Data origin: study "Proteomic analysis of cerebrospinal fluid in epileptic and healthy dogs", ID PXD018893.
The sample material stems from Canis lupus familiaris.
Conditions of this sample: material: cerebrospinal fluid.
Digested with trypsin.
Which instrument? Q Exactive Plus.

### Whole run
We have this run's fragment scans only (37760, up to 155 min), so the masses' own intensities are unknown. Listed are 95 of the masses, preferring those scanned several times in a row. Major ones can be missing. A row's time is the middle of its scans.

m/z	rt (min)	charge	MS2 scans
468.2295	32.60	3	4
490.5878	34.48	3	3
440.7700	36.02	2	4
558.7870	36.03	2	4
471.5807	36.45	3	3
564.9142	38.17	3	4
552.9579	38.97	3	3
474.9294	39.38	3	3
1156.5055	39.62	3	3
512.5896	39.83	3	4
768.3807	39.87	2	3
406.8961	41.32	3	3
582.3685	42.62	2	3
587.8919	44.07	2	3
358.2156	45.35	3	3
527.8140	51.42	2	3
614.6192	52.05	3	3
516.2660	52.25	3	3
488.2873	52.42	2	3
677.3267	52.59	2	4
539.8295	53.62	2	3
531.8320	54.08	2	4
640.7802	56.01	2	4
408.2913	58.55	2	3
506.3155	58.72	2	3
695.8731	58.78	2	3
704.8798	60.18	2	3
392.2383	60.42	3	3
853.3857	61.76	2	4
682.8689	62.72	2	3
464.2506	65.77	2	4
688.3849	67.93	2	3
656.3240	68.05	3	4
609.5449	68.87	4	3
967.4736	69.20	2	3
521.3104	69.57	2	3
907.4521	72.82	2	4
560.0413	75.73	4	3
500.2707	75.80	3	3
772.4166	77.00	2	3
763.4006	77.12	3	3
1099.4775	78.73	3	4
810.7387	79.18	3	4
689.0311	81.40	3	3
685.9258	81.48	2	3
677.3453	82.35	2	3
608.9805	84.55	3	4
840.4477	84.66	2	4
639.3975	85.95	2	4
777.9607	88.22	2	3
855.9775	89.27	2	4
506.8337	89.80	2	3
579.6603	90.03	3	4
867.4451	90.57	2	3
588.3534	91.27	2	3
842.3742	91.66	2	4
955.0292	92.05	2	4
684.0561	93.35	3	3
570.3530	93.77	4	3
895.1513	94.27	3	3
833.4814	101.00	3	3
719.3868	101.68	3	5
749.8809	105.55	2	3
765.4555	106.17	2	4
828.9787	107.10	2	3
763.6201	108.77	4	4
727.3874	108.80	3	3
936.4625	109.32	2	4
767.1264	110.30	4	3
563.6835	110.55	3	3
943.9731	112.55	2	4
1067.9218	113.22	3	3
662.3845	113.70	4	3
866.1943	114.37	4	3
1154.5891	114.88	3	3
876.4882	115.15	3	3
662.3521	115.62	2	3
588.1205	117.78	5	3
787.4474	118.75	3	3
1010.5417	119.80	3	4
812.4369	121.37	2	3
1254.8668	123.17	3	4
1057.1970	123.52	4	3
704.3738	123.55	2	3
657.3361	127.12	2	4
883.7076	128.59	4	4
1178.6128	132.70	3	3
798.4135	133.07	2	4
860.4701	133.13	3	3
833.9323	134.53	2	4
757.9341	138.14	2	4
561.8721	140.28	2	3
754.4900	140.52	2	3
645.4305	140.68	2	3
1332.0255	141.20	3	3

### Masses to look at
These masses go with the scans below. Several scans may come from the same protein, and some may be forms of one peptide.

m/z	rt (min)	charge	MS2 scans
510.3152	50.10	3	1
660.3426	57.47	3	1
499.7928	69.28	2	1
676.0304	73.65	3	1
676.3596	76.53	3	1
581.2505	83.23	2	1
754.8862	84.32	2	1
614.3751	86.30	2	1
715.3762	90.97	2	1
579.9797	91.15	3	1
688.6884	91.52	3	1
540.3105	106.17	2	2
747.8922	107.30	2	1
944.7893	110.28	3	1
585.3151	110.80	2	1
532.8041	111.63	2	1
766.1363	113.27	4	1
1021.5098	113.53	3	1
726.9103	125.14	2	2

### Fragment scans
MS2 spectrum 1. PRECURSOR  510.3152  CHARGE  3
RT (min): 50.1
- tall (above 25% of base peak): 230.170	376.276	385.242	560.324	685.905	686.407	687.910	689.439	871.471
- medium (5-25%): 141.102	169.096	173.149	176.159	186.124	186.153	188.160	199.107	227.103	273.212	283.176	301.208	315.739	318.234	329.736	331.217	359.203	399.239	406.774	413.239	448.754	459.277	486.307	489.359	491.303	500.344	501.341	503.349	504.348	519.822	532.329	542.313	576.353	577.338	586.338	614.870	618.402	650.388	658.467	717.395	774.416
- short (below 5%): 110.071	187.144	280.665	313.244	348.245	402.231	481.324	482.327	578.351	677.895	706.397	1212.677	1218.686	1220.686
Plausible peptides: {"(tmt)-AK(tmt)PGPEDK(tmt)": "firm, 99%"}
Protein: Folate receptor-like domain-containing protein (LOC476816, A0A8C0MV58)
Fragment ions:
tag ion	230.170
y1	376.276
y6	871.471
b2(2+)	329.736
b7(2+)	577.338
b1	301.208
a1	273.212
y2	491.303
y4	717.395
y5	774.416
b4(2+)	406.774
b2	658.467
y7(2+)	614.870
y4(2+)	359.203
b6(2+)	519.822

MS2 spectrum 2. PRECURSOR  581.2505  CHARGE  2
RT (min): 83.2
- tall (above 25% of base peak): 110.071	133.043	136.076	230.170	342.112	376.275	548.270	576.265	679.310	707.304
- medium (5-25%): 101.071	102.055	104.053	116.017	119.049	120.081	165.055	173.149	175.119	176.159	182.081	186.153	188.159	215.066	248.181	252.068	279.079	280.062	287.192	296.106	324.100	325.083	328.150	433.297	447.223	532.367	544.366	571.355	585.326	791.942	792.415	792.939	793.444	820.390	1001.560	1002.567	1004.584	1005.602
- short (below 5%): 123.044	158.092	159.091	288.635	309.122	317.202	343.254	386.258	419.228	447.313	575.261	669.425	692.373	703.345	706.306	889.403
Plausible peptides: {"(tmt)-GC(cam)EMIC(cam)Y": "firm, 99%"}
Protein: Stimulator of chondrosis 1 (SCRG1, A0A8C0NQW5)
Fragment ions:
b3	576.265
tag ion	230.170
b4	707.304
imm(C(cam))	133.043
imm(Y)	136.076
a4	679.310
a3	548.270
y2	342.112
y1	182.081
b5	820.390
imm(M)	104.053
y2-H2O	324.100
b2	447.223
imm(E)	102.055
b1	287.192
a2	419.228

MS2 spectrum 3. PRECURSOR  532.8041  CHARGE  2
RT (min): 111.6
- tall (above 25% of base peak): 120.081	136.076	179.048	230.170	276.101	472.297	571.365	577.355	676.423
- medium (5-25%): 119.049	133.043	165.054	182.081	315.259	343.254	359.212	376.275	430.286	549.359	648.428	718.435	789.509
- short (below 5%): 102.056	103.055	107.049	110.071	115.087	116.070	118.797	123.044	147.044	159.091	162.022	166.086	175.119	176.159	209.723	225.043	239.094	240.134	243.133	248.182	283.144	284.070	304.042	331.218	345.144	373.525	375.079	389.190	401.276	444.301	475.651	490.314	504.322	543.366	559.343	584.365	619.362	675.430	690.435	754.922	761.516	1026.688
Plausible peptides: {"(tmt)-ISFVIPC(cam)": "firm, 98%"}
Protein: Stimulator of chondrosis 1 (SCRG1, A0A8C0NQW5)
Fragment ions:
y2	276.101
y1	179.048
b3	577.355
imm(F)	120.081
b4	676.423
tag ion	230.170
b2	430.286
a3	549.359
a4	648.428
b1	343.254
b5	789.509
a1	315.259
imm(C(cam))	133.043
b3-H2O	559.343
a5	761.516
y3	389.190

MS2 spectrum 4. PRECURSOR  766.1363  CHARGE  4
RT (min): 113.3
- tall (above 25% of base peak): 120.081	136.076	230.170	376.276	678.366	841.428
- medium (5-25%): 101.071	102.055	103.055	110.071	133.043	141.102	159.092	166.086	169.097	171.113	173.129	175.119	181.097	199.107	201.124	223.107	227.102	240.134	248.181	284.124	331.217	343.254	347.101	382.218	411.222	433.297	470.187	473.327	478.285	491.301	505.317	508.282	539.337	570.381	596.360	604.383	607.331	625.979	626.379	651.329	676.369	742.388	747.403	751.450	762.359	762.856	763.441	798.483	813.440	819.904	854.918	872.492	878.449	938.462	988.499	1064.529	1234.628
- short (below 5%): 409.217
Plausible peptides: {"(tmt)-TFEAYFPTPAALC(cam)EGIWDHSYK(tmt)": "firm, 99%"}
Protein: Folate receptor-like domain-containing protein (LOC476816, A0A8C0MV58)
Fragment ions:
imm(F)	120.081
imm(Y)	136.076
tag ion	230.170
y1	376.276
b5	841.428
b4	678.366
b6	988.499
int. PA	169.097
int. GI	171.113
int. PAA	240.134
b3	607.331
y14(2+)	938.462
imm(W)	159.092
y3	626.379
int. PA-CO	141.102
imm(H)	110.071
int. PT	199.107
imm(C(cam))	133.043
y5	878.449
int. PT-H2O	181.097
y10(2+) iso1	762.856
y6	1064.529
y2	539.337
y4(2+)	382.218
y10(2+)	762.359
imm(E)	102.055
y8	1234.628
b2	478.285
y14(3+)	625.979
b1	331.217
int. C(cam)EG	347.101

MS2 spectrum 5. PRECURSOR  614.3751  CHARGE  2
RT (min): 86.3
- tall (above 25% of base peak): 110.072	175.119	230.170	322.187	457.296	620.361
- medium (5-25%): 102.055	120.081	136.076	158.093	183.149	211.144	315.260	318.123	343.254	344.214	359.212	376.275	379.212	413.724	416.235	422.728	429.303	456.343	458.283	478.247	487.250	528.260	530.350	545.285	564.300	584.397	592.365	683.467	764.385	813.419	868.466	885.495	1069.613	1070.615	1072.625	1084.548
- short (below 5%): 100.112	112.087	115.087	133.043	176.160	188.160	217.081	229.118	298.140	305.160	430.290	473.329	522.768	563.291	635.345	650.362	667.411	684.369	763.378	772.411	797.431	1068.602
Plausible peptides: {"(tmt)-ILQVPLC(cam)R": "firm, 99%"}
Protein: Folate receptor-like domain-containing protein (LOC476816, A0A8C0MV58)
Fragment ions:
tag ion	230.170
y1	175.119
b3	584.397
b4	683.467
y7	885.495
b1	343.254
a1	315.260
y4-NH3	528.260
y4	545.285
y2-NH3	318.123
y1-NH3	158.093
b2	456.343
y7-NH3	868.466
imm(C(cam))	133.043
y6	772.411
imm(R-NH3)	112.087
Another precursor seems to contribute: (tmt)-NLYHSEAFTINFR, 3+, precursor 614.32. Ions: y2 322.187, b2 457.296, b3 620.361, y5 650.362, y6 797.431, y9 1084.548

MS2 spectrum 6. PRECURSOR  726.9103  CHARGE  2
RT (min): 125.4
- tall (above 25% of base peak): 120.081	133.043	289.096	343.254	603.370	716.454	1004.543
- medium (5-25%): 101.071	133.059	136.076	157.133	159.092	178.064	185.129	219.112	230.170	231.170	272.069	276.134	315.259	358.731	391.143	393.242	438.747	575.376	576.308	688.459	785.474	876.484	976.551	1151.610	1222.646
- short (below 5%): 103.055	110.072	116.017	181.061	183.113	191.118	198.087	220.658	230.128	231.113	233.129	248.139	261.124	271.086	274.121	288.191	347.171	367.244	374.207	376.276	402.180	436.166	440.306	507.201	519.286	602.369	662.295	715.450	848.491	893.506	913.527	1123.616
Plausible peptides: {"(tmt)-LPYIC(cam)QFAIV": "firm, 99%"}
Protein: C-type lectin domain family 3 member B (CLEC3B, A0A8C0N269)
Fragment ions:
imm(F)	120.081
b3	603.370
b4	716.454
imm(C(cam))	133.043
int. C(cam)Q	289.096
b1	343.254
b6	1004.543
tag ion	230.170
b5	876.484
imm(Q)	101.071
int. AI-CO	157.133
y2	231.170
a4	688.459
imm(Y)	136.076
a1	315.259
b8	1222.646
b7	1151.610
a6	976.551
int. FA	219.112
a3	575.376
int. AI	185.129
int. QF	276.134
int. PY	261.124
int. C(cam)QF	436.166
b2	440.306
a5	848.491
int. QFA	347.171
int. FA-CO	191.118
int. QF-CO	248.139
int. IC(cam)	274.121
int. IC(cam)Q	402.180
int. PYI	374.207
int. PY-CO	233.129
a7	1123.616
int. PYIC(cam)Q	662.295
int. C(cam)QFA	507.201

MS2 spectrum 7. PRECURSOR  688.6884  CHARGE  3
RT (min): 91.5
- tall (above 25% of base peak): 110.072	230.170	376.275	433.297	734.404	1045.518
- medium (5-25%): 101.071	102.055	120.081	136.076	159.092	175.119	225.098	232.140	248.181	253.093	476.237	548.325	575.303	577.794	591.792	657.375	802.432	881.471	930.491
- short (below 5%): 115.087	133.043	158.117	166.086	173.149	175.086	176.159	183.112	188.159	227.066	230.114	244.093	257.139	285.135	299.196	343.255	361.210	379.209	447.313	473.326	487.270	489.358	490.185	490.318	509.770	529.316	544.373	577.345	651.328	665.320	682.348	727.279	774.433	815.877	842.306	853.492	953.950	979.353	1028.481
Plausible peptides: {"(tmt)-MDVNIQDHFWDGK(tmt) selected as M+1": "firm, 99%"}
Protein: Stimulator of chondrosis 1 (SCRG1, A0A8C0NQW5)
Fragment ions:
imm(H)	110.072
tag ion	230.170
y2	433.297
y4	734.404
b7	1045.518
y1	376.275
y3	548.325
imm(F)	120.081
b2	476.237
b8(2+)	591.792
y5	881.471
b5	802.432
b3	575.303
int. DH-CO	225.098
b6	930.491
int. DH	253.093
imm(Q)	101.071
imm(W)	159.092
int. QD	244.093
a5	774.433
b9(2+)	665.320
int. HF-CO	257.139
int. HF	285.135
b1	361.210
b11(2+)	815.877
p-H2O(3+)	682.348
y6(2+)	509.770

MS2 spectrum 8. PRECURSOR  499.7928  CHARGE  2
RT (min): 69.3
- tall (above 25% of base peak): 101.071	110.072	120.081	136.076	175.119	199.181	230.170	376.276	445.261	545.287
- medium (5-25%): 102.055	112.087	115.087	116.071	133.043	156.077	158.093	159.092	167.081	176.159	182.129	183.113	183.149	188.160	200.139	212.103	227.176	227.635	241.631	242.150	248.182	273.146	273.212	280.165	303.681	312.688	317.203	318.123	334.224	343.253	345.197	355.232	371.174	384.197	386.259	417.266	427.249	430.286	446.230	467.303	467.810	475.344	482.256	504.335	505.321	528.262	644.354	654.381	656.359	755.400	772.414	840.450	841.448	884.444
Compared with scan 5, the neutral mass is about 229.16 Da lighter. Recurring here: scan 5's y1, y4 and y6. Moved by the same mass: scan 5's b2 to 227.176, b3 to 355.232.
Plausible peptides: {"ILQVPLC(cam)R": "good, 95%"}
Protein: Folate receptor-like domain-containing protein (LOC476816, A0A8C0MV58)
Fragment ions:
y4	545.287
y1	175.119
a2	199.181
imm(Q)	101.071
y6	772.414
y5	644.354
b2	227.176
y1-NH3	158.093
y4-NH3	528.262
y2-NH3	318.123
imm(C(cam))	133.043
b3	355.232
imm(R-NH3)	112.087
int. PLC(cam)	371.174
y4(2+)	273.146

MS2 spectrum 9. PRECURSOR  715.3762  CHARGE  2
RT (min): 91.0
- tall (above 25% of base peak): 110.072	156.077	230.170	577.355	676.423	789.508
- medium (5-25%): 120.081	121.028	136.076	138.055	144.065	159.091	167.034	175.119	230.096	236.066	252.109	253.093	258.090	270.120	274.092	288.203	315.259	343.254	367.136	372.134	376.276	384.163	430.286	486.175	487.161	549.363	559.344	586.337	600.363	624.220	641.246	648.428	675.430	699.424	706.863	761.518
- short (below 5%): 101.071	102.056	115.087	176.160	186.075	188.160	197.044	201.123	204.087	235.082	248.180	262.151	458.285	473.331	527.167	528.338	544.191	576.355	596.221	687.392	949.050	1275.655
Compared with scan 3, the neutral mass is about 365.14 Da heavier. The peaks in common include scan 3's b1, b2, b3, b4 and b5. Moved by the same mass: that scan's y1 to 544.191 (y4 here), y2 to 641.246 (y5 here).
Plausible peptides: {"(tmt)-ISFVIPC(cam)NNH": "firm, 99%"}
Protein: Stimulator of chondrosis 1 (SCRG1, A0A8C0NQW5)
Fragment ions:
imm(H)	110.072
b4	676.423
tag ion	230.170
y1	156.077
b5	789.508
b3	577.355
y5	641.246
b2	430.286
b1	343.254
imm(F)	120.081
y5-NH3	624.220
a1	315.259
int. PC(cam)	258.090
a4	648.428
y2	270.120
y2-NH3	253.093
a3	549.363
int. PC(cam)N	372.134
p-NH3(2+)	706.863
int. PC(cam)-CO	230.096
int. PC(cam)NN	486.175
y3	384.163
b3-H2O	559.344
y3-NH3	367.136
y2-H2O	252.109
y4-NH3	527.167
y4	544.191

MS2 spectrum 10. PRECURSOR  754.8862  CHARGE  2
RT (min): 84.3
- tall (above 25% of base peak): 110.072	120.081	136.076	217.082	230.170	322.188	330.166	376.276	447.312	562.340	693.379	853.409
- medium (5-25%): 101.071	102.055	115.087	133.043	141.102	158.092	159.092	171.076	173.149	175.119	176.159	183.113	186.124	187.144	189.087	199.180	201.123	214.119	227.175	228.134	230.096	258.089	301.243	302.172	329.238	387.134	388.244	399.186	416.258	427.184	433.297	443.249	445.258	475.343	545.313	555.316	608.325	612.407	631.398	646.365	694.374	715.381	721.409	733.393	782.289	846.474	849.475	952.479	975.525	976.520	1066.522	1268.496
Plausible peptides: {"TDLLNVC(cam)MDAK(tmt)": "firm, 99%"}
Protein: Folate receptor-like domain-containing protein (LOC476816, A0A8C0MV58)
Fragment ions:
tag ion	230.170
y5	853.409
y1	376.276
y2	447.312
b2	217.082
b3	330.166
y4	693.379
y3	562.340
y7	1066.522
y6	952.479
imm(C(cam))	133.043
a2	189.087
y3-NH3	545.313
b4	443.249
a3	302.172

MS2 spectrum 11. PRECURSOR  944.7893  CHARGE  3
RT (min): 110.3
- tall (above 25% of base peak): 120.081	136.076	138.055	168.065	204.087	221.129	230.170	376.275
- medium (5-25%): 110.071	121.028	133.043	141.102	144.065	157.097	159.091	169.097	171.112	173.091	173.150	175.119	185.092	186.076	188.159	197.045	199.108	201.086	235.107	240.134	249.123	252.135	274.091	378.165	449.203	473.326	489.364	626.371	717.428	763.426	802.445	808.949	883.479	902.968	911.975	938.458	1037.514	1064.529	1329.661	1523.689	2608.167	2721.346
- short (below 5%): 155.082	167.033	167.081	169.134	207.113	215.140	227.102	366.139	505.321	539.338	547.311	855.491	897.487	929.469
Relative to scan 4, the neutral mass is about 229.17 Da lighter. The peaks in common include that scan's y1, y2, y3, y6 and y14(2+). Shifted by that mass: that scan's b2 to 249.123, b3 to 378.165, b4 to 449.203.
Plausible peptides: {"TFEAYFPTPAALC(cam)EGIWDHSYK(tmt)": "firm, 99%"}
Protein: Folate receptor-like domain-containing protein (LOC476816, A0A8C0MV58)
Fragment ions:
tag ion	230.170
imm(F)	120.081
y1	376.275
imm(Y)	136.076
a2	221.129
imm(H)	110.071
y14(2+)	938.458
y4	763.426
b2	249.123
int. PAA	240.134
imm(W)	159.091
y16(2+)	1037.514
y6	1064.529
b3	378.165
b4	449.203
imm(C(cam))	133.043
y3	626.371
y14-H2O(2+)	929.469
y2	539.338

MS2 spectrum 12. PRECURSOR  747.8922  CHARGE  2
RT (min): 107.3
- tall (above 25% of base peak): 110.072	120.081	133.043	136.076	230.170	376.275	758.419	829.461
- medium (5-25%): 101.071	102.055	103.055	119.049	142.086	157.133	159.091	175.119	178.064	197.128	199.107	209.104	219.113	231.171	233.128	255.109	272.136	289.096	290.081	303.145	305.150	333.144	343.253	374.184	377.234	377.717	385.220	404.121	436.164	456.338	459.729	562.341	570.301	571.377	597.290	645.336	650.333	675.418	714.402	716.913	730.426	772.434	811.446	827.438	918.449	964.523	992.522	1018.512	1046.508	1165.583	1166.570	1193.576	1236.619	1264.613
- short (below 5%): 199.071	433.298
Compared with scan 6, the neutral mass is about 41.96 Da heavier. Recurring here: scan 6's y2. Shifted by that mass: scan 6's b1 to 385.220 (b3 here), b3 to 645.336 (b5 here), b4 to 758.419 (b6 here), b5 to 918.449 (b7 here), b6 to 1046.508 (b8 here).
Plausible peptides: {"DRLPYIC(cam)QFAIV": "firm, 99%"}
Protein: C-type lectin domain family 3 member B (CLEC3B, A0A8C0N269)
Fragment ions:
imm(F)	120.081
imm(Y)	136.076
b6	758.419
imm(C(cam))	133.043
b5	645.336
a10	1236.619
b8	1046.508
imm(Q)	101.071
a6	730.426
b10	1264.613
y2	231.171
a8	1018.512
a9	1165.583
b7	918.449
b2-NH3	255.109
b3	385.220
b2	272.136
b9	1193.576
b9(2+)	597.290
int. C(cam)QF	436.164
b7(2+)	459.729

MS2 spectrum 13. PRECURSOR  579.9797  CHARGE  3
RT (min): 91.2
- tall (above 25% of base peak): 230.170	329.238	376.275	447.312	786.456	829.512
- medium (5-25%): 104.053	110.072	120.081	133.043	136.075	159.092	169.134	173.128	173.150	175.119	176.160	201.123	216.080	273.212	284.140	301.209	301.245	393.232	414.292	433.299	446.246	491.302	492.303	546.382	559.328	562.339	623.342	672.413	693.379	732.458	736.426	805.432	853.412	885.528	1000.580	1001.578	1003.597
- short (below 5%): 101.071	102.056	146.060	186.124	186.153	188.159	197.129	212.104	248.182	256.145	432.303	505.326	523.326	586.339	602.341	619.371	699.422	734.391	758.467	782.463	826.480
Against scan 10, the neutral mass is about 229.16 Da heavier. The peaks in common include that scan's y1, y2, y3, y4 and y5. Shifted by that mass: that scan's b2 to 446.246, b3 to 559.328, b4 to 672.413.
Plausible peptides: {"(tmt)-TDLLNVC(cam)MDAK(tmt)": "firm, 99%"}
Protein: Folate receptor-like domain-containing protein (LOC476816, A0A8C0MV58)
Fragment ions:
tag ion	230.170
y1	376.275
b5	786.456
y2	447.312
b3	559.328
y3	562.339
b4	672.413
b2	446.246
y4	693.379
imm(C(cam))	133.043
imm(M)	104.053
y5	853.412
b6	885.528

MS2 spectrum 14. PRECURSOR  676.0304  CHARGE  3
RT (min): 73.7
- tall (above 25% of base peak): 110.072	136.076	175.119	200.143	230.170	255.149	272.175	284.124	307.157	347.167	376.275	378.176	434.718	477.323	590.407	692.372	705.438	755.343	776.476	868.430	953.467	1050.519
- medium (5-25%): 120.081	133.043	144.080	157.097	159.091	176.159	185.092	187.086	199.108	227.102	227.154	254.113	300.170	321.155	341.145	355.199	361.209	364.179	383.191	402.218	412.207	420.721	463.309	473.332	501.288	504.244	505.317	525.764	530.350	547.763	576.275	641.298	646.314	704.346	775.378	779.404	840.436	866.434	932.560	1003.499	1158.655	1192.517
Plausible peptides: {"(tmt)-NC(cam)HNLPEGVADLTK(tmt)": "firm, 99%"}
Protein: Stimulator of chondrosis 1 (SCRG1, A0A8C0NQW5)
Fragment ions:
b4(2+)	378.176
tag ion	230.170
y1	376.275
imm(H)	110.072
y2	477.323
int. PEG	284.124
b5(2+)	434.718
b5	868.430
b4	755.343
y5	776.476
y4	705.438
y3	590.407
b3(2+)	321.155
y9	1158.655
b2	504.244
b3	641.298
a5	840.436
y7	932.560
b8(2+)	576.275
imm(C(cam))	133.043
b12(2+)	775.378
int. PEGV	383.191
b7(2+)	547.763

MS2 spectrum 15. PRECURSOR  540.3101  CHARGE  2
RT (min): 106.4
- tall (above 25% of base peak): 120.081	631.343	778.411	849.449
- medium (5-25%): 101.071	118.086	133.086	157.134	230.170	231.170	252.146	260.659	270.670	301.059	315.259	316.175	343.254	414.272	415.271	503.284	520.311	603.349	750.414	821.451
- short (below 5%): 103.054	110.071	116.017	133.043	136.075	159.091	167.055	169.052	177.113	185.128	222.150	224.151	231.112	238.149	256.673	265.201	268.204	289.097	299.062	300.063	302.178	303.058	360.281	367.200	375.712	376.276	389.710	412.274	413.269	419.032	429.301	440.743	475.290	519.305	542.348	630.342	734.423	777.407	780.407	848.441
Compared with scan 6, the neutral mass is about 373.20 Da lighter. Shared peaks include scan 6's b1 and y2. Moved by the same mass: that scan's b5 to 503.284 (b2 here), b6 to 631.343 (b3 here), b7 to 778.411 (b4 here), b8 to 849.449 (b5 here).
Plausible peptides: {"(tmt)-IC(cam)QFAIV": "firm, 98%"}
Protein: C-type lectin domain family 3 member B (CLEC3B, A0A8C0N269)
Fragment ions:
imm(F)	120.081
b3	631.343
b4	778.411
b5	849.449
b2	503.284
b1	343.254
a4	750.414
tag ion	230.170
a3	603.349
y2	231.170
imm(Q)	101.071
a5	821.451
a1	315.259
int. AI-CO	157.134
y1	118.086
imm(C(cam))	133.043
int. C(cam)Q	289.097
a2	475.290
int. AI	185.128

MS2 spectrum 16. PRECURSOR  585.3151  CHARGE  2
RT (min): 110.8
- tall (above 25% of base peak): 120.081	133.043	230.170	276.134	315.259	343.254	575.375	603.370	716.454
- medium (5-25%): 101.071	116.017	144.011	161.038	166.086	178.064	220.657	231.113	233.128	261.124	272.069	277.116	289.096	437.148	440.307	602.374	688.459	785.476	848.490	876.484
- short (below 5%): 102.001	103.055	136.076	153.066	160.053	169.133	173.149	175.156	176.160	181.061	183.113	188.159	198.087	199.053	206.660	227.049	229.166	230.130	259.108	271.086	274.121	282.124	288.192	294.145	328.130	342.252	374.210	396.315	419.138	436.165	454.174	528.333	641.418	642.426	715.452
Against scan 6, this peptide measures about 283.19 Da lighter. Recurring here: that scan's b1, b2, b3, b4 and b5.
Plausible peptides: {"(tmt)-LPYIC(cam)QF": "firm, 99%"}
Protein: C-type lectin domain family 3 member B (CLEC3B, A0A8C0N269)
Fragment ions:
b3	603.370
b1	343.254
imm(C(cam))	133.043
tag ion	230.170
b4	716.454
imm(F)	120.081
y2-H2O	276.134
a1	315.259
a3	575.375
y1	166.086
a4	688.459
y2-NH3	277.116
int. C(cam)Q	289.096
b2	440.307
imm(Q)	101.071
int. PY	261.124
int. PY-CO	233.128
y3-NH3	437.148
b5	876.484
a5	848.490
imm(Y)	136.076
y2	294.145
int. PYI	374.210
int. IC(cam)	274.121
y3	454.174
y3-H2O	436.165

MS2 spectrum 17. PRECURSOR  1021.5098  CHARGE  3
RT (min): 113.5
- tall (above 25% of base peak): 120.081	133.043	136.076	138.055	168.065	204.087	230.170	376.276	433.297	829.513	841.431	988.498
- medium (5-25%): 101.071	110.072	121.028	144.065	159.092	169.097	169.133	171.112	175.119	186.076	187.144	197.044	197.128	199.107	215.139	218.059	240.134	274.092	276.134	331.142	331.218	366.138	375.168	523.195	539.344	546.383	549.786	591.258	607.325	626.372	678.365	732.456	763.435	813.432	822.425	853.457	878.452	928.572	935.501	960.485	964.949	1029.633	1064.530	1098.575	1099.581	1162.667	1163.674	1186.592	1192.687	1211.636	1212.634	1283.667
Plausible peptides: {"(tmt)-TFEAYFPTPAALC(cam)EGIWDHSYK(tmt) selected as M+1": "firm, 99%"}
Protein: Folate receptor-like domain-containing protein (LOC476816, A0A8C0MV58)
Fragment ions:
imm(Y)	136.076
y1	376.276
tag ion	230.170
imm(F)	120.081
b6	988.498
b5	841.431
imm(C(cam))	133.043
b4	678.365
imm(H)	110.072
y3	626.372
y4	763.435
int. PAA	240.134
y2	539.344
b3	607.325
imm(W)	159.092
y5	878.452
y6	1064.530
b8	1186.592
b1	331.218
b9	1283.667
a5	813.432

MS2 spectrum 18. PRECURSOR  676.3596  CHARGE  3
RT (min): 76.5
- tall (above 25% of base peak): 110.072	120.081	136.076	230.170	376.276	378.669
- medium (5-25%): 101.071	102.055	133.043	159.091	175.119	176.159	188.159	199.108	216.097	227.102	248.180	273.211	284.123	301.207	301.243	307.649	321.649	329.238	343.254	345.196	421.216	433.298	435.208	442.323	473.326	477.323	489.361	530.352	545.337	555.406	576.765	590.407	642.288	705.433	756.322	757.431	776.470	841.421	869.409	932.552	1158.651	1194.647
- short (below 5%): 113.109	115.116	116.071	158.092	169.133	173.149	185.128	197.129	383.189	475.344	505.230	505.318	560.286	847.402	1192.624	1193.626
Relative to scan 14, the neutral mass is about 0.99 Da heavier. The peaks in common include scan 14's y1, y2, y3, y4, y5, y7 and y9. Shifted by that mass, divided by the ion's charge: scan 14's b2 to 505.230, b3 to 642.288, b3(2+) to 321.649, b4 to 756.322, b4(2+) to 378.669.
Plausible peptides: {"(tmt)-N(deam)C(cam)HNLPEGVADLTK(tmt)": "firm, 99%"}
Protein: Stimulator of chondrosis 1 (SCRG1, A0A8C0NQW5)
Fragment ions:
tag ion	230.170
imm(H)	110.072
y1	376.276
b4(2+)	378.669
y2	477.323
y5	776.470
int. PEG	284.123
b5(2+)	435.208
b4	756.322
b5	869.409
imm(C(cam))	133.043
y3	590.407
b3(2+)	321.649
y4	705.433
y9	1158.651
imm(E)	102.055
b1	345.196
b3	642.288
y7	932.552
a5	841.421
b8(2+)	576.765
b2	505.230
int. PEGV	383.189

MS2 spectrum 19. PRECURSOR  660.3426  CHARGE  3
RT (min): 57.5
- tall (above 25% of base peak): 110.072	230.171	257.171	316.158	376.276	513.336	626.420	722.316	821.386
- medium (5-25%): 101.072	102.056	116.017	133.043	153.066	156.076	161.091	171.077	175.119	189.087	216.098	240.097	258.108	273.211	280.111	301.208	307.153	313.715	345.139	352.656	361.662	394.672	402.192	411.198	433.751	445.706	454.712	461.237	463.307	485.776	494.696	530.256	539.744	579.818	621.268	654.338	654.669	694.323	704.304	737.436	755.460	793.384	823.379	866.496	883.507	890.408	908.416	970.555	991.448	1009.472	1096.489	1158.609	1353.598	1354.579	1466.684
Plausible peptides: {"(tmt)-AC(cam)C(cam)TVSTSQELHK(tmt)": "firm, 99%"}
Protein: Folate receptor-like domain-containing protein (LOC476816, A0A8C0MV58)
Fragment ions:
y1	376.276
y2	513.336
tag ion	230.171
imm(H)	110.072
y2(2+)	257.171
b4	722.316
b5	821.386
y3	626.420
b6	908.416
y4	755.460
b3	621.268
imm(Q)	101.072
b2	461.237
int. ST-H2O	171.077
imm(C(cam))	133.043
p-NH3(3+)	654.669
b1	301.208
int. QE	258.108
b10	1353.598
y3(2+)	313.715
int. SQ	216.098
b6-H2O	890.408
b4-H2O	704.304
b7	1009.472
a4	694.323
y6	970.555
int. QE-H2O	240.097
b11	1466.684
y5-NH3	866.496
imm(E)	102.056
int. ST	189.087
y5-NH3(2+)	433.751
b7-H2O	991.448
p-H2O(3+)	654.338
b8	1096.489
a1	273.211
int. ST-CO	161.091
y8(2+)	579.818
int. SQE	345.139
y6(2+)	485.776

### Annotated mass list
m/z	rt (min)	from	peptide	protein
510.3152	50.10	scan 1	(tmt)-AK(tmt)PGPEDK(tmt)	Folate receptor-like domain-containing protein (A0A8C0MV58)
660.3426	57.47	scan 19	(tmt)-AC(cam)C(cam)TVSTSQELHK(tmt)	Folate receptor-like domain-containing protein (A0A8C0MV58)
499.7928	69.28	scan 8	ILQVPLC(cam)R	Folate receptor-like domain-containing protein (A0A8C0MV58)
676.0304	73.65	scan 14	(tmt)-NC(cam)HNLPEGVADLTK(tmt)	SCRG1
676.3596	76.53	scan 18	(tmt)-N(deam)C(cam)HNLPEGVADLTK(tmt)	SCRG1
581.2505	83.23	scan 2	(tmt)-GC(cam)EMIC(cam)Y	SCRG1
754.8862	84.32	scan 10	TDLLNVC(cam)MDAK(tmt)	Folate receptor-like domain-containing protein (A0A8C0MV58)
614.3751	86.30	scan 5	(tmt)-ILQVPLC(cam)R	Folate receptor-like domain-containing protein (A0A8C0MV58)
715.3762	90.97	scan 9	(tmt)-ISFVIPC(cam)NNH	SCRG1
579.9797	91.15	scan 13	(tmt)-TDLLNVC(cam)MDAK(tmt)	Folate receptor-like domain-containing protein (A0A8C0MV58)
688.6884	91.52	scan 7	(tmt)-MDVNIQDHFWDGK(tmt) selected as M+1	SCRG1
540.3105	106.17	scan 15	(tmt)-IC(cam)QFAIV	CLEC3B
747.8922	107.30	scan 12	DRLPYIC(cam)QFAIV	CLEC3B
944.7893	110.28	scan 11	TFEAYFPTPAALC(cam)EGIWDHSYK(tmt)	Folate receptor-like domain-containing protein (A0A8C0MV58)
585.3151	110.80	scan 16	(tmt)-LPYIC(cam)QF	CLEC3B
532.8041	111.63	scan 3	(tmt)-ISFVIPC(cam)	SCRG1
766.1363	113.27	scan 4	(tmt)-TFEAYFPTPAALC(cam)EGIWDHSYK(tmt)	Folate receptor-like domain-containing protein (A0A8C0MV58)
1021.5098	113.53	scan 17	(tmt)-TFEAYFPTPAALC(cam)EGIWDHSYK(tmt) selected as M+1	Folate receptor-like domain-containing protein (A0A8C0MV58)
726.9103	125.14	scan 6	(tmt)-LPYIC(cam)QFAIV	CLEC3B

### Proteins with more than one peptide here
- Scans 1, 4, 5, 8, 10, 11, 13, 17 and 19: 5 peptides of Folate receptor-like domain-containing protein (LOC476816, A0A8C0MV58). These scans cover residues 33-43, 47-54, 66-78, 131-138 and 179-200 of its 263 residues.
- Scans 2, 3, 7, 9, 14 and 18: 5 peptides of Stimulator of chondrosis 1 (SCRG1, A0A8C0NQW5). These scans cover residues 37-70 and 89-98 of its 98 residues.
- Scans 6, 12, 15 and 16: 4 peptides of C-type lectin domain family 3 member B (CLEC3B, A0A8C0N269). These scans cover residues 191-202 of its 202 residues.